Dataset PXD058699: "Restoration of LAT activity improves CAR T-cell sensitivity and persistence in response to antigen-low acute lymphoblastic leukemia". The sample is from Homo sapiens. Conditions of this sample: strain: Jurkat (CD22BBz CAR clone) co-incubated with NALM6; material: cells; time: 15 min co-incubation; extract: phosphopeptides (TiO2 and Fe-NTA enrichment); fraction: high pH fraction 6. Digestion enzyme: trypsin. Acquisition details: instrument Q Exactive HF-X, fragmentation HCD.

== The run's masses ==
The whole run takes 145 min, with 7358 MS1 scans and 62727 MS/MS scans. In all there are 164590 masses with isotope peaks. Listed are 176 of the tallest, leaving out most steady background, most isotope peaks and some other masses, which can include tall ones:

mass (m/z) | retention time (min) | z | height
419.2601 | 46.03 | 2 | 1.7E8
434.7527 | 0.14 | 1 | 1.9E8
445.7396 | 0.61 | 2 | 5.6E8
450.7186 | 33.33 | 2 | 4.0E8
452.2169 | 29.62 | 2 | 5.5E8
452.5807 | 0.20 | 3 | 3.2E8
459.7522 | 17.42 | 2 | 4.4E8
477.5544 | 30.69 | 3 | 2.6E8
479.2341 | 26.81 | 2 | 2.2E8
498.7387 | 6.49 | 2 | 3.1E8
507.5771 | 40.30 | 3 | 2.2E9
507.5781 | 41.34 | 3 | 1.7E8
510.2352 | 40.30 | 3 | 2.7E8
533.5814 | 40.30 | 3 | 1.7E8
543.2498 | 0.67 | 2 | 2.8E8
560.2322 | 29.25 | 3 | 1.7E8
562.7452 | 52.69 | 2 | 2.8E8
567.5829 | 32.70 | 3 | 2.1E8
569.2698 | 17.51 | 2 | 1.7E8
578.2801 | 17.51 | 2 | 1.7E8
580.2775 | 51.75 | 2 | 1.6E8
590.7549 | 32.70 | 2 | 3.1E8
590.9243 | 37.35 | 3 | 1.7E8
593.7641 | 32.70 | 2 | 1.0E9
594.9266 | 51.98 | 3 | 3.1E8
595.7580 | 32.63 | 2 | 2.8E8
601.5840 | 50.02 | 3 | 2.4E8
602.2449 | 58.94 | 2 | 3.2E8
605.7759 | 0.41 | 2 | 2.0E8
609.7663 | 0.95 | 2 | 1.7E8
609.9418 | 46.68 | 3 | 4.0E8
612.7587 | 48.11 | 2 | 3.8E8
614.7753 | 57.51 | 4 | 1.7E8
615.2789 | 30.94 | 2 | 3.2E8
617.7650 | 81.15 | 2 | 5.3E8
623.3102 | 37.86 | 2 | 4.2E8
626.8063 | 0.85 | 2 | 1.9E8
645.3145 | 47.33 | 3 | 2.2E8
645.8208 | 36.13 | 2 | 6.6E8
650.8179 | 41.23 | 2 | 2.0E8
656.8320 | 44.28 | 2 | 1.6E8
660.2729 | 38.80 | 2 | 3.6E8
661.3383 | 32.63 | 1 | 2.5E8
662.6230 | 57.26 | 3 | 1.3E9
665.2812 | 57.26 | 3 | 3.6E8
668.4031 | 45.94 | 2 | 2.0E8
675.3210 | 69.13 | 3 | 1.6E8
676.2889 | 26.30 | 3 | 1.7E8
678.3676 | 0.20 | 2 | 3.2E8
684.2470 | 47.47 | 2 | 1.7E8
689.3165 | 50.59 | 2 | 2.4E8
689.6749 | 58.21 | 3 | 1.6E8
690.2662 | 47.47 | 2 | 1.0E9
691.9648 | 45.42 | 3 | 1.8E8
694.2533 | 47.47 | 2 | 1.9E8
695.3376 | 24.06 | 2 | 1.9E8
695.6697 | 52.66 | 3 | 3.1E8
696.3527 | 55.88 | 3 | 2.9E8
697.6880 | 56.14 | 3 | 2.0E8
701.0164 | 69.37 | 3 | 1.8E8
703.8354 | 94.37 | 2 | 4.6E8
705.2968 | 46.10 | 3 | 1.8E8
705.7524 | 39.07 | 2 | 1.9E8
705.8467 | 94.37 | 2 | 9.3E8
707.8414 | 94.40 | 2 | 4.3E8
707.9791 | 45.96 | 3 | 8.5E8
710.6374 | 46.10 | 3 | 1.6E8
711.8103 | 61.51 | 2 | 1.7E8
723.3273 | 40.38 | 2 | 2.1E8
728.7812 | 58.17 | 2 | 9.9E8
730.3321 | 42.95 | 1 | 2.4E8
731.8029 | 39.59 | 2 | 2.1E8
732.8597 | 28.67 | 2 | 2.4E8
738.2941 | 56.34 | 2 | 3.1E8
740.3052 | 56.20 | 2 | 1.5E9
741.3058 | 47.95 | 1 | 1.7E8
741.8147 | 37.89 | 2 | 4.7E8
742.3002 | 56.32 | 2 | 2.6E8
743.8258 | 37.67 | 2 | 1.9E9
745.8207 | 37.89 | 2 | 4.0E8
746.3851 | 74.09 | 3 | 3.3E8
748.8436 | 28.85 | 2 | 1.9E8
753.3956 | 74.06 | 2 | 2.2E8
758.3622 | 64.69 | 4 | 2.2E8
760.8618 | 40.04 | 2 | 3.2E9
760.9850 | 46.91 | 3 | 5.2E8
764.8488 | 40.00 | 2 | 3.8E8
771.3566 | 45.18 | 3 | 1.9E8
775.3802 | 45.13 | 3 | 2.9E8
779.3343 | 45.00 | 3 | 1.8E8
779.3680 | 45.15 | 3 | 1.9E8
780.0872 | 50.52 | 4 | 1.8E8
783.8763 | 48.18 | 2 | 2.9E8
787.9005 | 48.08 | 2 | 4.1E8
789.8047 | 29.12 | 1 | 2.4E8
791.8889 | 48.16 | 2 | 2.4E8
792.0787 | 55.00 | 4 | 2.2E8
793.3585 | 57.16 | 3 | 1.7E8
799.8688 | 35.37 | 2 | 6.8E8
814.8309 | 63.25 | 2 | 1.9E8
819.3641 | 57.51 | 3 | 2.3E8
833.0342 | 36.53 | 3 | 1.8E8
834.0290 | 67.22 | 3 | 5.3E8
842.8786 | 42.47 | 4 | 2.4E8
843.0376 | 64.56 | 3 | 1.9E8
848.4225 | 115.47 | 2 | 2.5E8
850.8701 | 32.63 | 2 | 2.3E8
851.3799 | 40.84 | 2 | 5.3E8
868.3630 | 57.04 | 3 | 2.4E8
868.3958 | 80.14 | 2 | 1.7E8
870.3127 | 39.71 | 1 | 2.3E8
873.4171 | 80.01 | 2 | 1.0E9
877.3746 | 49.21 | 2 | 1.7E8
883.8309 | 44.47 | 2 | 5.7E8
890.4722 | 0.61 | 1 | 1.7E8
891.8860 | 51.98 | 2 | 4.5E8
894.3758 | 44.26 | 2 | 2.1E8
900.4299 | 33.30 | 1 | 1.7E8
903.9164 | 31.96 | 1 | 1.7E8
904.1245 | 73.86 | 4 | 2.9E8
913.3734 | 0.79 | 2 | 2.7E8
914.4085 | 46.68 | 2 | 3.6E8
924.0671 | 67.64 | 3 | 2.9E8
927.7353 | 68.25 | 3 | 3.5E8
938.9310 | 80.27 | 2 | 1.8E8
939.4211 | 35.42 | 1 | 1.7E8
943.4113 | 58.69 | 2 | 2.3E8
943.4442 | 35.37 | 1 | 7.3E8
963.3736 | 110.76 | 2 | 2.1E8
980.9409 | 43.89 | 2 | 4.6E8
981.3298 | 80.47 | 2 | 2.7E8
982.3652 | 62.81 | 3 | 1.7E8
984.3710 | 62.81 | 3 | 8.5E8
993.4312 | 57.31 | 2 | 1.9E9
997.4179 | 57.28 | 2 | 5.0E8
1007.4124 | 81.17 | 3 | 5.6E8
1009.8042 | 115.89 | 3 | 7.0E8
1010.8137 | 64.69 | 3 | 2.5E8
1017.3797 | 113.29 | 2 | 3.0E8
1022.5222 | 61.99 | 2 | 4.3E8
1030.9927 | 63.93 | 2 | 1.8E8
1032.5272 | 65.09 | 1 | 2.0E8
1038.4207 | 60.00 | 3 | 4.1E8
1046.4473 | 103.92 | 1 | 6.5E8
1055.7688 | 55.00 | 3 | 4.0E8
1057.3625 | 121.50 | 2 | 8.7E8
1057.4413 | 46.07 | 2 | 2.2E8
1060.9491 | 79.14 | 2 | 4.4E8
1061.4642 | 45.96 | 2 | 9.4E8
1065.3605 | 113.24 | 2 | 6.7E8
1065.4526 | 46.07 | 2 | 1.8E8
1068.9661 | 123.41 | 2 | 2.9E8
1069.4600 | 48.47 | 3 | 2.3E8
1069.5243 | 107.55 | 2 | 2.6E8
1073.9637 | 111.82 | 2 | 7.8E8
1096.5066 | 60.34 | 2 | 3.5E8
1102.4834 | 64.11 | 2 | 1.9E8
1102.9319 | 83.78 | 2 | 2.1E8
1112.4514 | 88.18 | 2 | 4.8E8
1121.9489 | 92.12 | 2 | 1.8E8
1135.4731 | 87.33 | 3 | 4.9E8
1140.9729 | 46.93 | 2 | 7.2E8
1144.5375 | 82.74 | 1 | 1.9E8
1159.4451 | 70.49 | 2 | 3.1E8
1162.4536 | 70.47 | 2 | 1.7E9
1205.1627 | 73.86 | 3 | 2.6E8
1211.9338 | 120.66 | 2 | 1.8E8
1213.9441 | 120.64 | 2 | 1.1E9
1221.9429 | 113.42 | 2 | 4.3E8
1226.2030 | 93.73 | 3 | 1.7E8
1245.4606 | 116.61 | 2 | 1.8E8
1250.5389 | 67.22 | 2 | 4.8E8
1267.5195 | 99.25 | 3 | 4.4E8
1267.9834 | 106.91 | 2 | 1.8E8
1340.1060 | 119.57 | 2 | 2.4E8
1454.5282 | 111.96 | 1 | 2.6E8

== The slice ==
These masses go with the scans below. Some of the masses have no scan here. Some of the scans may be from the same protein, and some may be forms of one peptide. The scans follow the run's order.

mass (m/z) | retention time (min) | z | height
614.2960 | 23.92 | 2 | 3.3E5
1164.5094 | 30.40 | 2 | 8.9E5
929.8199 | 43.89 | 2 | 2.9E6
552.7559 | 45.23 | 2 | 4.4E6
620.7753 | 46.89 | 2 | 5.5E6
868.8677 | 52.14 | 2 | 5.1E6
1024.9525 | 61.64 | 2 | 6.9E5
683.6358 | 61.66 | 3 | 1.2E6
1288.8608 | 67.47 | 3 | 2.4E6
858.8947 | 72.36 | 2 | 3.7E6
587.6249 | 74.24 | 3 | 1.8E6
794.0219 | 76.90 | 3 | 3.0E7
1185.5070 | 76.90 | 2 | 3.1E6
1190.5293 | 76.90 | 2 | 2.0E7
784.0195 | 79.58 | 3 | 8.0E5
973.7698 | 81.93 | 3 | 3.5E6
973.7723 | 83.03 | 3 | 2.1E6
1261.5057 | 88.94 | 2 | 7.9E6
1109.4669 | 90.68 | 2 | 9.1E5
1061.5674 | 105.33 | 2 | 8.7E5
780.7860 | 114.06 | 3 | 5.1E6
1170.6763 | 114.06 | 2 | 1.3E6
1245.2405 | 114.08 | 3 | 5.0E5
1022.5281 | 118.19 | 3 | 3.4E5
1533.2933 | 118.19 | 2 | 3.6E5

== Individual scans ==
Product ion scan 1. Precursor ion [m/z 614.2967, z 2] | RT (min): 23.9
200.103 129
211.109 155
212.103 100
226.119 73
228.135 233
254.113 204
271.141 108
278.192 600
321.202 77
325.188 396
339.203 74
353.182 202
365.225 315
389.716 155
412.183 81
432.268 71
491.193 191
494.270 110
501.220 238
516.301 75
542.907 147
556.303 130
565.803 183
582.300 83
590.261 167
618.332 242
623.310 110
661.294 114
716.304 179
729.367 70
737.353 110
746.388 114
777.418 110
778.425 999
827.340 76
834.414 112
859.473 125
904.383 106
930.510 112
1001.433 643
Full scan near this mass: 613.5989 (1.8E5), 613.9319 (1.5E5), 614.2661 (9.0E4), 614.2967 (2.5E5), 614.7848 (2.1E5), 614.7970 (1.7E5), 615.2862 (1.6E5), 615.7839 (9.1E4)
Matched peaks:
  200.103 b2
  254.113 b3-NH3
  271.141 b3
  278.192 y2
  432.268 y4-H3PO4
  494.270 b5-H2O
  618.332 y6-H3PO4
  716.304 y6
  746.388 y7-H3PO4
  827.340 y7-NH3
  859.473 y8-H3PO4
  930.510 y9-H3PO4
Proposed peptide: QAALQGEAT[+79.9663]PR[+6.0201]
Confidence in the match: 99%

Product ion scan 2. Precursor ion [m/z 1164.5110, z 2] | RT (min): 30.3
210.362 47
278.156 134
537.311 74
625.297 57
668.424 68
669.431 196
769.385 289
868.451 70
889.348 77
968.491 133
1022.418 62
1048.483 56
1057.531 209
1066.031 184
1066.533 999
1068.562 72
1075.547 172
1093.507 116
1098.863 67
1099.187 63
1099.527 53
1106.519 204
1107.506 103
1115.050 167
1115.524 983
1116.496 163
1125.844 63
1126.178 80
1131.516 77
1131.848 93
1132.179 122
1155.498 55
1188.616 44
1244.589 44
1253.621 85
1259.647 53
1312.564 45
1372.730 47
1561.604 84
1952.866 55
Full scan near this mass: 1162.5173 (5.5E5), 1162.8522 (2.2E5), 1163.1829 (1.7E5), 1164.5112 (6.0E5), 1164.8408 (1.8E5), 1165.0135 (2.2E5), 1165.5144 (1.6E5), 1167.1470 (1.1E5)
Matched peaks:
  278.156 b2
  537.311 y5
  669.431 y6
  1115.524 precursor-H3PO4(2+)
  1155.498 precursor-H2O(2+)
  1188.616 y11
  1259.647 y12
  1372.730 y13
  1561.604 b14-H3PO4
Proposed peptide: R[+6.0201]DSS[+79.9663]ES[+79.9663]QLASTESDK[+4.0251]PTTGR[+6.0201]
Confidence in the match: 30%
Other possibilities: R[+6.0201]DS[+79.9663]SES[+79.9663]QLASTESDK[+4.0251]PTTGR[+6.0201] 30%; R[+6.0201]DS[+79.9663]S[+79.9663]ESQLASTESDK[+4.0251]PTTGR[+6.0201] 25%
Positional isomers that this scan does not fully resolve.

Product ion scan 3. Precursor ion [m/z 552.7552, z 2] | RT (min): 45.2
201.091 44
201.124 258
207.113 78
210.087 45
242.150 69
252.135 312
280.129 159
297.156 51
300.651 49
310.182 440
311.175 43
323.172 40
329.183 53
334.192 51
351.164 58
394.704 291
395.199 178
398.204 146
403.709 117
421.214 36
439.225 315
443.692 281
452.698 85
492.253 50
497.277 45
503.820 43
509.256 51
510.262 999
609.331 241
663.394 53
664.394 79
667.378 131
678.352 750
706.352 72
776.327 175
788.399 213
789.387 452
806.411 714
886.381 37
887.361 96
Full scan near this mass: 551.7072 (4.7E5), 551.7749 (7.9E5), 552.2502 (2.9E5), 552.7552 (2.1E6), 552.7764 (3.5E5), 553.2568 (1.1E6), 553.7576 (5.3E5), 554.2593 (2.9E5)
Matched peaks:
  201.124 b2
  242.150 internal LQ
  310.182 y2
  311.175 b3-H2O
  329.183 b3
  398.204 b4-H3PO4
  403.709 y7-H3PO4(2+)
  421.214 y3-H2O
  439.225 y3
  443.692 y7-H2O(2+)
  452.698 y7(2+)
  492.253 y4-H2O
  497.277 b5-H3PO4
  510.262 y4
  609.331 y5
  678.352 y6-H3PO4
  776.327 y6
  806.411 y7-H3PO4
  886.381 y7-H2O
  887.361 y7-NH3
Proposed peptide: SLQS[+79.9663]VAEER[+6.0201]
Confidence in the match: 99%

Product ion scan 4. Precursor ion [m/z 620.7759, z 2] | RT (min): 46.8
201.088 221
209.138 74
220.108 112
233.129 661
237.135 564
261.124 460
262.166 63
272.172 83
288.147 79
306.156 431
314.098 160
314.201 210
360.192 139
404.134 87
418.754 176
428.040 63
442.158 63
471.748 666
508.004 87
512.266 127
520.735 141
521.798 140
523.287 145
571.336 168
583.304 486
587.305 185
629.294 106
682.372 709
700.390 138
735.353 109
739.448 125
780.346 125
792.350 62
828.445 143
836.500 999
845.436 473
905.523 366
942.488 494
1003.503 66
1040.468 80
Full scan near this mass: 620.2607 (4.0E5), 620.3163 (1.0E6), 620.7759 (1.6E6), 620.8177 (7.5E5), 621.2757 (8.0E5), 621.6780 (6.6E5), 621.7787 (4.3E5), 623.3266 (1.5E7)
Matched peaks:
  201.088 b2
  314.201 y2
  360.192 internal PYV
  471.748 y8-H3PO4(2+)
  512.266 y4-H3PO4
  520.735 y8(2+)
  583.304 y5-H3PO4
  682.372 y6-H3PO4
  780.346 y6
  845.436 y7-H3PO4
  942.488 y8-H3PO4
  1040.468 y8
Proposed peptide: AEPYVAS[+79.9663]EYK[+4.0251]
Confidence in the match: 99%

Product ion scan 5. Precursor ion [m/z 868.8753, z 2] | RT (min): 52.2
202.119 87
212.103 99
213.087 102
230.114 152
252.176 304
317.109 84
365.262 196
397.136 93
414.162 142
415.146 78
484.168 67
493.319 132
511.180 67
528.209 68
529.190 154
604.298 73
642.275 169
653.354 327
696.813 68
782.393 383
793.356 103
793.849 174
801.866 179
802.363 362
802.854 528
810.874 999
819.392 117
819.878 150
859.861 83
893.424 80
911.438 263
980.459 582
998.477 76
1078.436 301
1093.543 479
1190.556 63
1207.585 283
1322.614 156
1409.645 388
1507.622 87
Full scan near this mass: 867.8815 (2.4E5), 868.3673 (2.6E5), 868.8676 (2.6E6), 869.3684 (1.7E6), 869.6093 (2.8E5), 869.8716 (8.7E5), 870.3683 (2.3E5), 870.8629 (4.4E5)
Matched peaks:
  202.119 a2
  212.103 b2-H2O
  213.087 b2-NH3
  230.114 b2
  252.176 y2
  317.109 internal SDN
  365.262 y3
  414.162 b4-H2O
  415.146 b4-NH3
  493.319 y4
  528.209 b5-H2O
  529.190 b5-NH3
  604.298 y10-H3PO4(2+)
  642.275 b6-NH3
  653.354 y5
  782.393 y6
  819.878 precursor-H3PO4(2+)
  859.861 precursor-H2O(2+)
  893.424 y7-H2O
  911.438 y7
  980.459 y8-H3PO4
  1078.436 y8
  1093.543 y9-H3PO4
  1207.585 y10-H3PO4
  1322.614 y11-H3PO4
  1409.645 y12-H3PO4
  1507.622 y12
Proposed peptide: QTSDNLS[+79.9663]EEC[+57.0215]QLAR[+6.0201]
Confidence in the match: 90%

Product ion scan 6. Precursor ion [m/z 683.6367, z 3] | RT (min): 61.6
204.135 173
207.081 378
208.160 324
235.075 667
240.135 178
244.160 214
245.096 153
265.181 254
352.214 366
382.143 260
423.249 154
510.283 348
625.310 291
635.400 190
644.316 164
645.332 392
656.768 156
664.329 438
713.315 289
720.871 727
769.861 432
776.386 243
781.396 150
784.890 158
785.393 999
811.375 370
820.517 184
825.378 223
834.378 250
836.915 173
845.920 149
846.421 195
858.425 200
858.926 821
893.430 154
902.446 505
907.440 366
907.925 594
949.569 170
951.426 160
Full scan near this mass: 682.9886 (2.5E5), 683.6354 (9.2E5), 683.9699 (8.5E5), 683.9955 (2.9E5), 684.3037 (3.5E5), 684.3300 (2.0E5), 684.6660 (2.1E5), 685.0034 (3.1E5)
Matched peaks:
  207.081 a2
  208.160 y2
  235.075 b2
  265.181 y3
  352.214 y4
  382.143 b3
  423.249 y5
  510.283 y6
  625.310 y7
  656.768 y13(2+)
  664.329 y14-H3PO4(2+)
  713.315 y14(2+)
  720.871 y15-H3PO4(2+)
  769.861 y15(2+)
  785.393 y16-H3PO4(2+)
  811.375 y9
  825.378 y16-H2O(2+)
  834.378 y16(2+)
  858.926 y17-H3PO4(2+)
  902.446 y18-H3PO4(2+)
  907.925 y17(2+)
  951.426 y18(2+)
Proposed peptide: M[+15.9949]SFEILR[+6.0201]GS[+79.9663]DGEDSASGGK[+4.0251]
Confidence in the match: 99%

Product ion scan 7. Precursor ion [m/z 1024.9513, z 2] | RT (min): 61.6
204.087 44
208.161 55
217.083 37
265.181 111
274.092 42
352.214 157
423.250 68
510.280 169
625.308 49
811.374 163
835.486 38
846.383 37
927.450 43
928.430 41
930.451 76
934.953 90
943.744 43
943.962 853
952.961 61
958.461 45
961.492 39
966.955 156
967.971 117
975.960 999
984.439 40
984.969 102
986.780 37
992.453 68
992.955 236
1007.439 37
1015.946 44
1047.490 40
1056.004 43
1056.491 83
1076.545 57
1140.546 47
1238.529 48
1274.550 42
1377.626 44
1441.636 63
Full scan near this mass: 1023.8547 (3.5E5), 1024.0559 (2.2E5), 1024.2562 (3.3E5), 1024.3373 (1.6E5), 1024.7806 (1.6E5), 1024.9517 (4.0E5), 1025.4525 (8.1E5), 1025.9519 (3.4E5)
Same neutral mass as scan 6, in a different charge state and at about the same time. A modification may sit on another residue here, which would move the fragments between the two sites. Shared peaks include scan 6's y2, y3, y4, y5, y6, y7 and y9.
Matched peaks:
  208.161 y2
  265.181 y3
  352.214 y4
  423.250 y5
  510.280 y6
  625.308 y7
  811.374 y9
  975.960 precursor-H3PO4(2+)
  992.955 precursor-CH4SO(2+)
  1015.946 precursor-H2O(2+)
  1140.546 b10-H3PO4
  1238.529 b10
  1441.636 b13-H3PO4
Proposed peptide: M[+15.9949]S[+79.9663]FEILR[+6.0201]GSDGEDSASGGK[+4.0251]
Confidence in the match: 50%
Other possibilities: M[+15.9949]SFEILR[+6.0201]GS[+79.9663]DGEDSASGGK[+4.0251] 40%
Positional isomers that this scan does not fully resolve.

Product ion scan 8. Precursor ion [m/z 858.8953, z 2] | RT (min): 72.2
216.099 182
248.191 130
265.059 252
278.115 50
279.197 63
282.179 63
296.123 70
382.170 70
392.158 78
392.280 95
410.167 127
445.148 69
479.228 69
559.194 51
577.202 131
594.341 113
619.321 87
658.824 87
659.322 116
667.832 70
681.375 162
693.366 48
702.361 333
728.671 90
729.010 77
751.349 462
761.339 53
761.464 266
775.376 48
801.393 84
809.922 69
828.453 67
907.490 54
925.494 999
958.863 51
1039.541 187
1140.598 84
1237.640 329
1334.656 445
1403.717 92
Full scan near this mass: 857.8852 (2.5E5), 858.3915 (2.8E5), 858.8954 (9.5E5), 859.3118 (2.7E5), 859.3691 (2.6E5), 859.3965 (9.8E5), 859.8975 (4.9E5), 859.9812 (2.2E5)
Matched peaks:
  216.099 b2
  265.059 internal PS[+79.9663]
  279.197 y2
  296.123 b3-NH3
  382.170 b4-H3PO4
  392.280 y3
  479.228 b5-H3PO4
  559.194 b5-H2O
  577.202 b5
  594.341 y5
  619.321 y11(2+)
  681.375 y6
  702.361 y13-H3PO4(2+)
  751.349 y13(2+)
  907.490 y8-H2O
  925.494 y8
  1039.541 y9
  1140.598 y10
  1237.640 y11
  1403.717 y13-H3PO4
Proposed peptide: TNPS[+79.9663]PTNPFSSDLQK[+4.0251]
Confidence in the match: 99%

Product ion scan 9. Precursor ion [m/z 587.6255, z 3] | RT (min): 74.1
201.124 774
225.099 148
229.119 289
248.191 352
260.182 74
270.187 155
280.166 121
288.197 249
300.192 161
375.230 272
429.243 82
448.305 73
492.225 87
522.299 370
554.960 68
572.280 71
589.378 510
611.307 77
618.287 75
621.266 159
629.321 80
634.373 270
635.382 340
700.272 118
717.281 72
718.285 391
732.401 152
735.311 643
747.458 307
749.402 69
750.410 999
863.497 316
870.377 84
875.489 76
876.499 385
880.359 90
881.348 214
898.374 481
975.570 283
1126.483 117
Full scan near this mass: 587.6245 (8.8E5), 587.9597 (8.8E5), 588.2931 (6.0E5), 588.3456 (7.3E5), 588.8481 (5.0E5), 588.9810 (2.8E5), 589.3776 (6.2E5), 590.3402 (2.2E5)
Matched peaks:
  201.124 internal LD-CO
  225.099 internal SH
  229.119 internal LD
  270.187 y2-H2O
  288.197 y2
  375.230 y3
  492.225 b4
  522.299 y4
  621.266 b5
  635.382 y5
  718.285 b6-NH3
  732.401 y6-H2O
  735.311 b6
  750.410 y6
  863.497 y7
  870.377 a7
  880.359 b7-H2O
  881.348 b7-NH3
  898.374 b7
  1126.483 b9
Proposed peptide: K[+4.0251]DDEENYLDLFSHK[+4.0251]
Confidence in the match: 99%

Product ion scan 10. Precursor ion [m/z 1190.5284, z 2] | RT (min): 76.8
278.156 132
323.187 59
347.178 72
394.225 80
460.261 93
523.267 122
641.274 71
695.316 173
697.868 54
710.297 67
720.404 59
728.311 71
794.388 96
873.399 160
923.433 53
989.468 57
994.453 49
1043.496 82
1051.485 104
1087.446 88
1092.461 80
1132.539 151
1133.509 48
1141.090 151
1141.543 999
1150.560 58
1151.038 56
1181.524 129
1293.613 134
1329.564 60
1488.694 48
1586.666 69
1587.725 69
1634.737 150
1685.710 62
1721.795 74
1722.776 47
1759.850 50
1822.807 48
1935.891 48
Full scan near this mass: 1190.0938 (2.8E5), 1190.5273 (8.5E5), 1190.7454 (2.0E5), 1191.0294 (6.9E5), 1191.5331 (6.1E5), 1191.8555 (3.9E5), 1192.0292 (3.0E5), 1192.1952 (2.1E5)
Matched peaks:
  278.156 b2
  323.187 y3
  347.178 b3-H3PO4
  394.225 y4
  460.261 b4-H3PO4
  523.267 y5
  641.274 b5-H2O
  695.316 y7
  728.311 b6-H2O
  794.388 y8
  923.433 y9
  989.468 b9-H3PO4
  994.453 y10
  1051.485 y11
  1087.446 b9
  1141.543 precursor-H3PO4(2+)
  1181.524 precursor-H2O(2+)
  1293.613 y13
  1329.564 b11
  1488.694 b14-H3PO4
  1586.666 b14
  1634.737 y16
  1685.710 b15
  1721.795 y17
  1822.807 y18
  1935.891 y19
Proposed peptide: R[+6.0201]DS[+79.9663]LTSPEDELGAEVGDEAGDK[+4.0251]
Confidence in the match: 98%

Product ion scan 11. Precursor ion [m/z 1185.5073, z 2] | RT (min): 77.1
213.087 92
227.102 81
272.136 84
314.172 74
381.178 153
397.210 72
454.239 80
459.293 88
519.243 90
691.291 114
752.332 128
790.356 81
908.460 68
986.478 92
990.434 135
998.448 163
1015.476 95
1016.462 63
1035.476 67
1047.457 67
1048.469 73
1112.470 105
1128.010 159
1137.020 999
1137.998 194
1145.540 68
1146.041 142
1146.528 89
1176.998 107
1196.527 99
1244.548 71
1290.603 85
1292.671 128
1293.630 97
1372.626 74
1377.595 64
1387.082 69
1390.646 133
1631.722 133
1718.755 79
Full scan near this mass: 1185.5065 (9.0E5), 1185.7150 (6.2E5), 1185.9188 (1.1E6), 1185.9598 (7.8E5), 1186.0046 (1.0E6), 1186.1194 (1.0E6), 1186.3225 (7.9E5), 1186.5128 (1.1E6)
Matched peaks:
  272.136 b2
  454.239 b4-H2O
  519.243 y5
  691.291 y7
  790.356 y8
  990.434 y10
  1047.457 y11
  1048.469 y11 13C
  1112.470 b21(2+)
  1176.998 precursor-NH3(2+)
  1718.755 b16-H2O
Proposed peptide: RDSLTS[+79.9663]PEDELGAEVGDEAGDK
Confidence in the match: 40%
Other possibilities: RDS[+79.9663]LTSPEDELGAEVGDEAGDK 35%; RDSLT[+79.9663]SPEDELGAEVGDEAGDK 15%
Positional isomers that this scan does not fully resolve.

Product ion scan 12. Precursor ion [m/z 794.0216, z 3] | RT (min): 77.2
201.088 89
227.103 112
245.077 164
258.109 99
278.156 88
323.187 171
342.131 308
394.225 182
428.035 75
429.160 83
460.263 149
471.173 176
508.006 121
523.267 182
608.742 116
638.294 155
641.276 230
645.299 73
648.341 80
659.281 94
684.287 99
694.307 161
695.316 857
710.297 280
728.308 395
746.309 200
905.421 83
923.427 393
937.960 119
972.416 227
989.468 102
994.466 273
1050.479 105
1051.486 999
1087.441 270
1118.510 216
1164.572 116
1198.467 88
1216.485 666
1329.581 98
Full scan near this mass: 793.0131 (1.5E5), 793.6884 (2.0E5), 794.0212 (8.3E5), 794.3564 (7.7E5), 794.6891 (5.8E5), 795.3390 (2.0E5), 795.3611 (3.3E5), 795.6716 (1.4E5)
Same neutral mass as scan 10, at another charge and at about the same time. Shared peaks include that scan's b11, y3, y4, y5, y7, y9, y10 and y11.
Matched peaks:
  201.088 internal AE
  227.103 internal PE
  245.077 internal ED
  258.109 internal GAE
  278.156 b2
  323.187 y3
  342.131 internal PED
  394.225 y4
  429.160 internal SPED
  460.263 b4-H3PO4
  471.173 internal PEDE
  523.267 y5
  608.742 b10(2+)
  638.294 y6
  641.276 b5-H2O
  648.341 b6-H3PO4
  659.281 b5
  695.316 y7
  728.308 b6-H2O
  905.421 y9-H2O
  923.427 y9
  972.416 b8
  989.468 b9-H3PO4
  994.466 y10
  1051.486 y11
  1087.441 b9
  1118.510 b10-H3PO4
  1164.572 y12
  1198.467 b10-H2O
  1216.485 b10
  1329.581 b11
Proposed peptide: R[+6.0201]DS[+79.9663]LTSPEDELGAEVGDEAGDK[+4.0251]
Confidence in the match: 99%

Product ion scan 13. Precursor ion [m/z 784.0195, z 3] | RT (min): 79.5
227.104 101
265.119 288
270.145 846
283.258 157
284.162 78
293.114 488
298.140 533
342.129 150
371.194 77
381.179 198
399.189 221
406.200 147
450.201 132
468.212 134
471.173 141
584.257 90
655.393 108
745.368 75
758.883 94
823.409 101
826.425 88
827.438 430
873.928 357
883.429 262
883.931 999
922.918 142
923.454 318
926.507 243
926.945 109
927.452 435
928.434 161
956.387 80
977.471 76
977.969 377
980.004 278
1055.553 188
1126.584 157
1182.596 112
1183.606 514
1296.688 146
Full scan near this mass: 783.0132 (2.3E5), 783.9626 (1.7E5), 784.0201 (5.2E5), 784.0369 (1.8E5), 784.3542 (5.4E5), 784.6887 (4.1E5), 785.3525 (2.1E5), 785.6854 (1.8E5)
Matched peaks:
  227.104 internal PE
  283.258 y2
  298.140 b3-H3PO4
  342.129 internal PED
  371.194 internal ELGA
  399.189 b4-H3PO4
  471.173 internal PEDE
  584.257 internal PEDEL
  655.393 y6
  827.438 y8
  883.931 y17(2+)
  926.507 y9
  927.452 y18(2+)
  956.387 b9-H3PO4
  977.969 y19(2+)
  1055.553 y10
  1126.584 y11
  1183.606 y12
  1296.688 y13
Proposed peptide: DS[+79.9663]LTSPEDELGAEVGDEAGDK[+4.0251]K[+4.0251]
Confidence in the match: 98%

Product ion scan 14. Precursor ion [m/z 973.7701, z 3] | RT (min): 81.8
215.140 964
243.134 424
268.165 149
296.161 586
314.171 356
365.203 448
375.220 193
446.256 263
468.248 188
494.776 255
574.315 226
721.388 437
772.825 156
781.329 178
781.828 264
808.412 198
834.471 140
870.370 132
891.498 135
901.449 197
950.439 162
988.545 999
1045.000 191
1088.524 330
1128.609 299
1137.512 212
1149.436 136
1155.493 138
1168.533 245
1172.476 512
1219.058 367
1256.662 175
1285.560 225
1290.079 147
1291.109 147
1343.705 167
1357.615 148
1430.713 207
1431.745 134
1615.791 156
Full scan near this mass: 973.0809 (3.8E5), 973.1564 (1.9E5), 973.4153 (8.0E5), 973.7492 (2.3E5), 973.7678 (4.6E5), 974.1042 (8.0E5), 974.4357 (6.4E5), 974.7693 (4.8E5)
Matched peaks:
  215.140 a2
  243.134 b2
  268.165 internal PGL
  296.161 b3-H2O
  314.171 b3
  375.220 y3
  446.256 y4
  468.248 b5-H2O
  494.776 y9(2+)
  574.315 y5
  721.388 y6
  808.412 y17-H3PO4(2+)
  834.471 y7
  891.498 y8
  901.449 y18-H3PO4(2+)
  950.439 y18(2+)
  988.545 y9
  1045.000 y21-H3PO4(2+)
  1088.524 y22-H3PO4(2+)
  1128.609 y11-H3PO4
  1137.512 y22(2+)
  1168.533 y23-H3PO4(2+)
  1219.058 y24-H3PO4(2+)
  1256.662 y13-H3PO4
  1290.079 y26-H3PO4(2+)
  1343.705 y14-H3PO4
  1430.713 y15-H3PO4
  1615.791 y17-H3PO4
Proposed peptide: EIAATC[+57.0215]SGTEWGQSSGAAS[+79.9663]PGLFQAGHR[+6.0201]
Confidence in the match: 99%

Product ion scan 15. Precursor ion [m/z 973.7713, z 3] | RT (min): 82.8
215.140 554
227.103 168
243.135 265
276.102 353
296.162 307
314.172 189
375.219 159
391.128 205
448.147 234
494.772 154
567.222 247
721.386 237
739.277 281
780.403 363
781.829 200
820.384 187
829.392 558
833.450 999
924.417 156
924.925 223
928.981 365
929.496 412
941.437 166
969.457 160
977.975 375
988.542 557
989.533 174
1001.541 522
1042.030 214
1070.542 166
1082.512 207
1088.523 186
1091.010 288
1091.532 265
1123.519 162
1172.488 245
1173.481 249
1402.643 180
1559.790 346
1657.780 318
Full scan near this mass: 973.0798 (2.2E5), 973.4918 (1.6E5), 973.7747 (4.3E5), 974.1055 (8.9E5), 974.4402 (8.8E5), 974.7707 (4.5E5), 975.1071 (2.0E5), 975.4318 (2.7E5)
Matched peaks:
  215.140 a2
  243.135 b2
  296.162 b3-H2O
  314.172 b3
  375.219 y3
  494.772 y9(2+)
  721.386 y6
  941.437 y18-H2O(2+)
  988.542 y9
  1088.523 y22-H3PO4(2+)
Proposed peptide: EIAATC[+57.0215]SGTEWGQSSGAAS[+79.9663]PGLFQAGHR[+6.0201]
Confidence in the match: 45%
Other possibilities: something else 55%

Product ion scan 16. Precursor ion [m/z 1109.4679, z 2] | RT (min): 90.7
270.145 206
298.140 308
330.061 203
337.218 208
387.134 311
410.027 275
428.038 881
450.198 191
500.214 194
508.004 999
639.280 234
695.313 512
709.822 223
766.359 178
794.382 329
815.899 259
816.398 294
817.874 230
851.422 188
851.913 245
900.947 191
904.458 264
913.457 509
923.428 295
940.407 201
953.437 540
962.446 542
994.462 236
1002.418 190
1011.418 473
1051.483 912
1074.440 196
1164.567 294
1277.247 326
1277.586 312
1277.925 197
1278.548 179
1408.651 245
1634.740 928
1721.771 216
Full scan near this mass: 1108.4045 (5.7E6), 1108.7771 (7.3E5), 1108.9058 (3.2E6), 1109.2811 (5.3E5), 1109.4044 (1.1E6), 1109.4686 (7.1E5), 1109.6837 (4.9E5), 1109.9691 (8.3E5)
Against scan 13, this peptide measures about 132.12 Da lighter. Shifted by that mass: that scan's y8 to 695.313 (y7 here), y9 to 794.382 (y8 here), y10 to 923.428 (y9 here), y11 to 994.462 (y10 here), y12 to 1051.483 (y11 here).
Matched peaks:
  298.140 b3-H3PO4
  695.313 y7
  794.382 y8
  817.874 y16(2+)
  923.428 y9
  994.462 y10
  1051.483 y11
  1164.567 y12
  1408.651 y14
  1634.740 y16
  1721.771 y17
Proposed peptide: DS[+79.9663]LTSPEDELGAEVGDEAGDK[+4.0251]
Confidence in the match: 70%
Other possibilities: DSLTS[+79.9663]PEDELGAEVGDEAGDK[+4.0251] 15%; DSLT[+79.9663]SPEDELGAEVGDEAGDK[+4.0251] 15%
Positional isomers that this scan does not fully resolve.

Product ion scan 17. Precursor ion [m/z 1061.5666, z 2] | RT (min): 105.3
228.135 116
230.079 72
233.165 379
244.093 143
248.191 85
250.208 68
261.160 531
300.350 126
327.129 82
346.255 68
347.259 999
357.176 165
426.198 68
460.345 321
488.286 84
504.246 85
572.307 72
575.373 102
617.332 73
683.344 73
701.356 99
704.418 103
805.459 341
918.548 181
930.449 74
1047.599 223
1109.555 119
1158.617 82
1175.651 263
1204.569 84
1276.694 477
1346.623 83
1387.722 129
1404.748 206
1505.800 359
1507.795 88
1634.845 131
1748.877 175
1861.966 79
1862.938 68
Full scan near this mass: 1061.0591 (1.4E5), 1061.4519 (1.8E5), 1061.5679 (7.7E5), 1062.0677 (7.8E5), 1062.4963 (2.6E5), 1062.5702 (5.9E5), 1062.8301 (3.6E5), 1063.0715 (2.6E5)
Matched peaks:
  228.135 internal LN
  233.165 a2
  244.093 internal NE
  250.208 y2
  261.160 b2
  346.255 a3
  347.259 y3
  357.176 internal LNE
  460.345 y4
  488.286 b4
  504.246 internal FLNE
  575.373 y5
  617.332 b5
  701.356 b6-NH3
  704.418 y6
  805.459 y7
  918.548 y8
  930.449 b8-NH3
  1047.599 y9
  1158.617 y10-NH3
  1175.651 y10
  1204.569 b10
  1276.694 y11
  1387.722 y12-NH3
  1404.748 y12
  1505.800 y13
  1634.845 y14
  1748.877 y15
  1861.966 y16
Proposed peptide: LFLNETQTQEITEDIPVK[+4.0251]
Confidence in the match: 99%

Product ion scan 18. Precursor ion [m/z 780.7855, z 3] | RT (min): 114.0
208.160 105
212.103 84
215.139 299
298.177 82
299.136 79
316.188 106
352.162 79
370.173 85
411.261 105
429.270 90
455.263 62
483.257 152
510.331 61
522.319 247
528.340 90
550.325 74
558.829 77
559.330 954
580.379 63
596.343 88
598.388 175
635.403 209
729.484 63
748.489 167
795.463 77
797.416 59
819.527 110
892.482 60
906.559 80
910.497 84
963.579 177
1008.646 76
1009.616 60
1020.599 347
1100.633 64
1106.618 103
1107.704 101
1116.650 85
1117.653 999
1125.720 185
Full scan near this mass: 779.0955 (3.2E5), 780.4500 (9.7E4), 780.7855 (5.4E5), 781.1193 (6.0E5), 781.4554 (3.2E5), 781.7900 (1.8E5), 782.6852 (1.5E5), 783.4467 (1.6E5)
Matched peaks:
  208.160 y2
  212.103 internal PGG
  215.139 b2
  298.177 b3-H2O
  299.136 internal PGGS
  316.188 b3
  370.173 internal PGGSA
  411.261 b4-H2O
  429.270 b4
  483.257 internal PGGSAL
  510.331 b5-H2O
  522.319 y5
  528.340 b5
  550.325 y12-H2O(2+)
  559.330 y12(2+)
  635.403 y6
  729.484 b7-H3PO4
  748.489 y7
  819.527 y8
  906.559 y9
  963.579 y10
  1020.599 y11
  1100.633 y12-NH3
  1106.618 b10-H2O
  1117.653 y12
  1125.720 b11-H3PO4
Proposed peptide: TITLVK[+4.0251]S[+79.9663]PISVPGGSALISNLGK[+4.0251]
Confidence in the match: 95%

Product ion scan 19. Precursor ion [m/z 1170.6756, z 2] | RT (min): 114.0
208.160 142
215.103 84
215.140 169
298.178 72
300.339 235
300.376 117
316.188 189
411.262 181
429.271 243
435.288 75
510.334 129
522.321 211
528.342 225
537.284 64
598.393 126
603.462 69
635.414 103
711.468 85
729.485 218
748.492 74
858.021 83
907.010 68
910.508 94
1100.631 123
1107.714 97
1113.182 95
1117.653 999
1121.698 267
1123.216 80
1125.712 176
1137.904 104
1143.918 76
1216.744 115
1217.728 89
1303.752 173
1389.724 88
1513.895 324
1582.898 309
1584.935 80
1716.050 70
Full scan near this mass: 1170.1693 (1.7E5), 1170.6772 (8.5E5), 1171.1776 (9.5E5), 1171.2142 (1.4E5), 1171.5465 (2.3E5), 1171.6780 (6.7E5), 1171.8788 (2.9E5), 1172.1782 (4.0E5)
The same neutral mass as scan 18, in a different charge state and at about the same time. Shared peaks include scan 18's b2, b3, b4, b5, y2, y5, y7 and y12.
Matched peaks:
  208.160 y2
  215.140 b2
  298.178 b3-H2O
  316.188 b3
  411.262 b4-H2O
  429.271 b4
  435.288 y4
  510.334 b5-H2O
  522.321 y5
  528.342 b5
  729.485 b7-H3PO4
  748.492 y7
  858.021 y18-H3PO4(2+)
  907.010 y18(2+)
  1100.631 y12-NH3
  1117.653 y12
  1121.698 precursor-H3PO4(2+)
  1125.712 b11-H3PO4
  1303.752 y14
  1513.895 y16
Proposed peptide: TITLVK[+4.0251]S[+79.9663]PISVPGGSALISNLGK[+4.0251]
Confidence in the match: 99%

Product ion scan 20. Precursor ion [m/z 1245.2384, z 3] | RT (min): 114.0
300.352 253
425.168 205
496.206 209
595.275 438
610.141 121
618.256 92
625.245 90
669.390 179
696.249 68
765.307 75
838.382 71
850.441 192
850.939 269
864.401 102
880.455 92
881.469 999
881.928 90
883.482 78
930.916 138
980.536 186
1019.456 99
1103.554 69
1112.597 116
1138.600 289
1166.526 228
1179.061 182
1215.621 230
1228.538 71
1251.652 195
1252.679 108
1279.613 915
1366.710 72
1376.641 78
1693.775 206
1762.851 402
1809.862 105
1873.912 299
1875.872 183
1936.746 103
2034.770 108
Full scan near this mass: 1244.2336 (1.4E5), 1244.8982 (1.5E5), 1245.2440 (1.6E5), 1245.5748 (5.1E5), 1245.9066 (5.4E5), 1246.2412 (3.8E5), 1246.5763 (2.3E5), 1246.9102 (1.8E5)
Matched peaks:
  425.168 internal PPDD
  496.206 internal PPDDA
  595.275 internal PPDDAV
  610.141 internal PS[+79.9663]DDD
  618.256 internal PDYNQ
  669.390 y5
  838.382 b8-H2O
  881.469 y7
  881.928 y16-H3PO4(2+)
  930.916 y16(2+)
  980.536 y8
  1019.456 b9
  1138.600 y10
  1166.526 b10
  1179.061 y22-H3PO4(2+)
  1215.621 b11-CH4SO
  1279.613 b11
  1366.710 y12
  1376.641 b12
  1762.851 y16-H3PO4
  1873.912 b17
Proposed peptide: GTNVM[+15.9949]VTHYFLPPDDAVPS[+79.9663]DDDLGTVPDYNQLK[+4.0251]
Confidence in the match: 90%

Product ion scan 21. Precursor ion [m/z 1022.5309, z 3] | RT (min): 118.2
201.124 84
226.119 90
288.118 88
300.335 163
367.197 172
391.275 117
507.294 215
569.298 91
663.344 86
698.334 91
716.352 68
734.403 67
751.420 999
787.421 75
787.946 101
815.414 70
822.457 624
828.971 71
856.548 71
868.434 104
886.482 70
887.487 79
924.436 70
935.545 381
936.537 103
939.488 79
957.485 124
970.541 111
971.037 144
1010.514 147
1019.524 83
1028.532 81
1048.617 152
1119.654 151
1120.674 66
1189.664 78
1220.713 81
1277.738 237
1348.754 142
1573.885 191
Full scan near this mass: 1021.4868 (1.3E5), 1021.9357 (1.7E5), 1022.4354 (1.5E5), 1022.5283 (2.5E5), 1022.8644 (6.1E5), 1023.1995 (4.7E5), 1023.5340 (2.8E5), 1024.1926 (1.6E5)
Matched peaks:
  201.124 b2
  226.119 internal PQ
  507.294 y4
  569.298 b6-H2O
  698.334 b7-H2O
  716.352 b7
  734.403 y6-NH3
  751.420 y6
  787.421 a8
  815.414 b8
  822.457 y7
  828.971 y16-H3PO4(2+)
  868.434 b9-H2O
  935.545 y8
  939.488 b10-H2O
  957.485 b10
  970.541 y19-H3PO4(2+)
  971.037 y19-H3PO4(2+) 13C
  1010.514 b11-H2O
  1019.524 y19(2+)
  1028.532 b11
  1048.617 y9
  1119.654 y10
  1220.713 y11
  1277.738 y12
  1348.754 y13
  1573.885 y15
Proposed peptide: TVESGLEVAAAPSVT[+79.9663]PQAGTALLAPFPTQR[+6.0201]
Confidence in the match: 85%
Other possibilities: TVESGLEVAAAPS[+79.9663]VTPQAGTALLAPFPTQR[+6.0201] 15%
Positional isomers that this scan does not fully resolve.

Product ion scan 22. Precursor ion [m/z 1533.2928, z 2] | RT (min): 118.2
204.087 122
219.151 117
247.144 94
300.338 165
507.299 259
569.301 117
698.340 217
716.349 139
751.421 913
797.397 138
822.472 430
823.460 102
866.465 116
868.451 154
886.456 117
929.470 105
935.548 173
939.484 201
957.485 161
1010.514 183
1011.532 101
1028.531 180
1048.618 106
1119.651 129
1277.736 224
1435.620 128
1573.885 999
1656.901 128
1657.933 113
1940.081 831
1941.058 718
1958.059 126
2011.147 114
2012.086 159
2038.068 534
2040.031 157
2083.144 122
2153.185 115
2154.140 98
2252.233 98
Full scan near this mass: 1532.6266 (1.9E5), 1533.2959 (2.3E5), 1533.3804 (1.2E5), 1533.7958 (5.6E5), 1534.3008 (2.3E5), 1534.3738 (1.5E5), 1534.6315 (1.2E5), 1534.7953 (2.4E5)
Same neutral mass as scan 21, at another charge and at about the same time. Recurring here: scan 21's b10, b11, y4, y6, y8, y9, y12 and y15.
Matched peaks:
  507.299 y4
  569.301 b6-H2O
  698.340 b7-H2O
  716.349 b7
  751.421 y6
  868.451 b9-H2O
  886.456 b9
  935.548 y8
  939.484 b10-H2O
  957.485 b10
  1010.514 b11-H2O
  1028.531 b11
  1048.618 y9
  1277.736 y12
  1573.885 y15
  1940.081 y19-H3PO4
  2038.068 y19
  2153.185 y22-H3PO4
Proposed peptide: TVESGLEVAAAPSVT[+79.9663]PQAGTALLAPFPTQR[+6.0201]
Confidence in the match: 80%
Other possibilities: TVESGLEVAAAPS[+79.9663]VTPQAGTALLAPFPTQR[+6.0201] 5%
Positional isomers that this scan does not fully resolve.

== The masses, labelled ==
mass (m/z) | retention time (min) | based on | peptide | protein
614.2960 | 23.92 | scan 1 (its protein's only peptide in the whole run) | QAALQGEAT[+79.9663]PR[+6.0201] | THAP4 (rests on one peptide)
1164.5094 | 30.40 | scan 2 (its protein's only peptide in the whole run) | R[+6.0201]DSS[+79.9663]ES[+79.9663]QLASTESDK[+4.0251]PTTGR[+6.0201] (site uncertain) | ARK2N (rests on one peptide)
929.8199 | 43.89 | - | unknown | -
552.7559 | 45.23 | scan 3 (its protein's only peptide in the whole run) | SLQS[+79.9663]VAEER[+6.0201] | RPL15 (rests on one peptide)
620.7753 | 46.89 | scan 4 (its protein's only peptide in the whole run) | AEPYVAS[+79.9663]EYK[+4.0251] | DOCK9 (rests on one peptide)
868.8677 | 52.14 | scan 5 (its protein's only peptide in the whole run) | QTSDNLS[+79.9663]EEC[+57.0215]QLAR[+6.0201] | AFTPH (rests on one peptide)
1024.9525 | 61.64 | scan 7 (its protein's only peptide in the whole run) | M[+15.9949]S[+79.9663]FEILR[+6.0201]GSDGEDSASGGK[+4.0251] (site uncertain) | ESPL1 (rests on one peptide)
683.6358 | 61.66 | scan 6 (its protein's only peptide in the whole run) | M[+15.9949]SFEILR[+6.0201]GS[+79.9663]DGEDSASGGK[+4.0251] | ESPL1 (rests on one peptide)
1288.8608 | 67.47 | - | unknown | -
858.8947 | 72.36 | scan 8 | TNPS[+79.9663]PTNPFSSDLQK[+4.0251] | NUMB
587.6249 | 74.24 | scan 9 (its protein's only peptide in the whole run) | K[+4.0251]DDEENYLDLFSHK[+4.0251] | KHDRBS1 (rests on one peptide)
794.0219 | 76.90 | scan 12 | R[+6.0201]DS[+79.9663]LTSPEDELGAEVGDEAGDK[+4.0251] | FAM171A2
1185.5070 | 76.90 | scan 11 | RDSLTS[+79.9663]PEDELGAEVGDEAGDK (site uncertain) | FAM171A2
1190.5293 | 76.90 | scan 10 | R[+6.0201]DS[+79.9663]LTSPEDELGAEVGDEAGDK[+4.0251] | FAM171A2
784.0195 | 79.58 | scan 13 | DS[+79.9663]LTSPEDELGAEVGDEAGDK[+4.0251]K[+4.0251] | FAM171A2
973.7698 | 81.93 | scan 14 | EIAATC[+57.0215]SGTEWGQSSGAAS[+79.9663]PGLFQAGHR[+6.0201] | NUMB
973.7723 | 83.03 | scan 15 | EIAATC[+57.0215]SGTEWGQSSGAAS[+79.9663]PGLFQAGHR[+6.0201] (only a guess) | NUMB, if the peptide is right
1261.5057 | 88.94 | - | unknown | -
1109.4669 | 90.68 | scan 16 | DS[+79.9663]LTSPEDELGAEVGDEAGDK[+4.0251] (site uncertain) | FAM171A2
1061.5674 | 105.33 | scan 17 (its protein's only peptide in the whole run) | LFLNETQTQEITEDIPVK[+4.0251] | IARS1 (rests on one peptide)
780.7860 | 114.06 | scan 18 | TITLVK[+4.0251]S[+79.9663]PISVPGGSALISNLGK[+4.0251] | HCFC1
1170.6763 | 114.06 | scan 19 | TITLVK[+4.0251]S[+79.9663]PISVPGGSALISNLGK[+4.0251] | HCFC1
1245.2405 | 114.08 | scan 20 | GTNVM[+15.9949]VTHYFLPPDDAVPS[+79.9663]DDDLGTVPDYNQLK[+4.0251] | HCFC1
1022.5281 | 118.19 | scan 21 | TVESGLEVAAAPSVT[+79.9663]PQAGTALLAPFPTQR[+6.0201] (site uncertain) | HCFC1
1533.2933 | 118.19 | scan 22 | TVESGLEVAAAPSVT[+79.9663]PQAGTALLAPFPTQR[+6.0201] (site uncertain) | HCFC1

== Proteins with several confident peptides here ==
- Scans 8 and 14: 2 peptides of Protein numb homolog (NUMB, P49757). These scans cover residues 407-434 and 631-645 of its 651 residues. Scan 15 may belong here too.
- Scans 10, 11, 12, 13 and 16: 3 peptides of Protein FAM171A2 (FAM171A2, A8MVW0). These scans cover residues 787-809 of its 826 residues.
- Scans 18, 19, 20, 21 and 22: 3 peptides of Host cell factor 1 (HCFC1, P51610). These scans cover residues 660-682, 1386-1415 and 1820-1852 of its 2035 residues.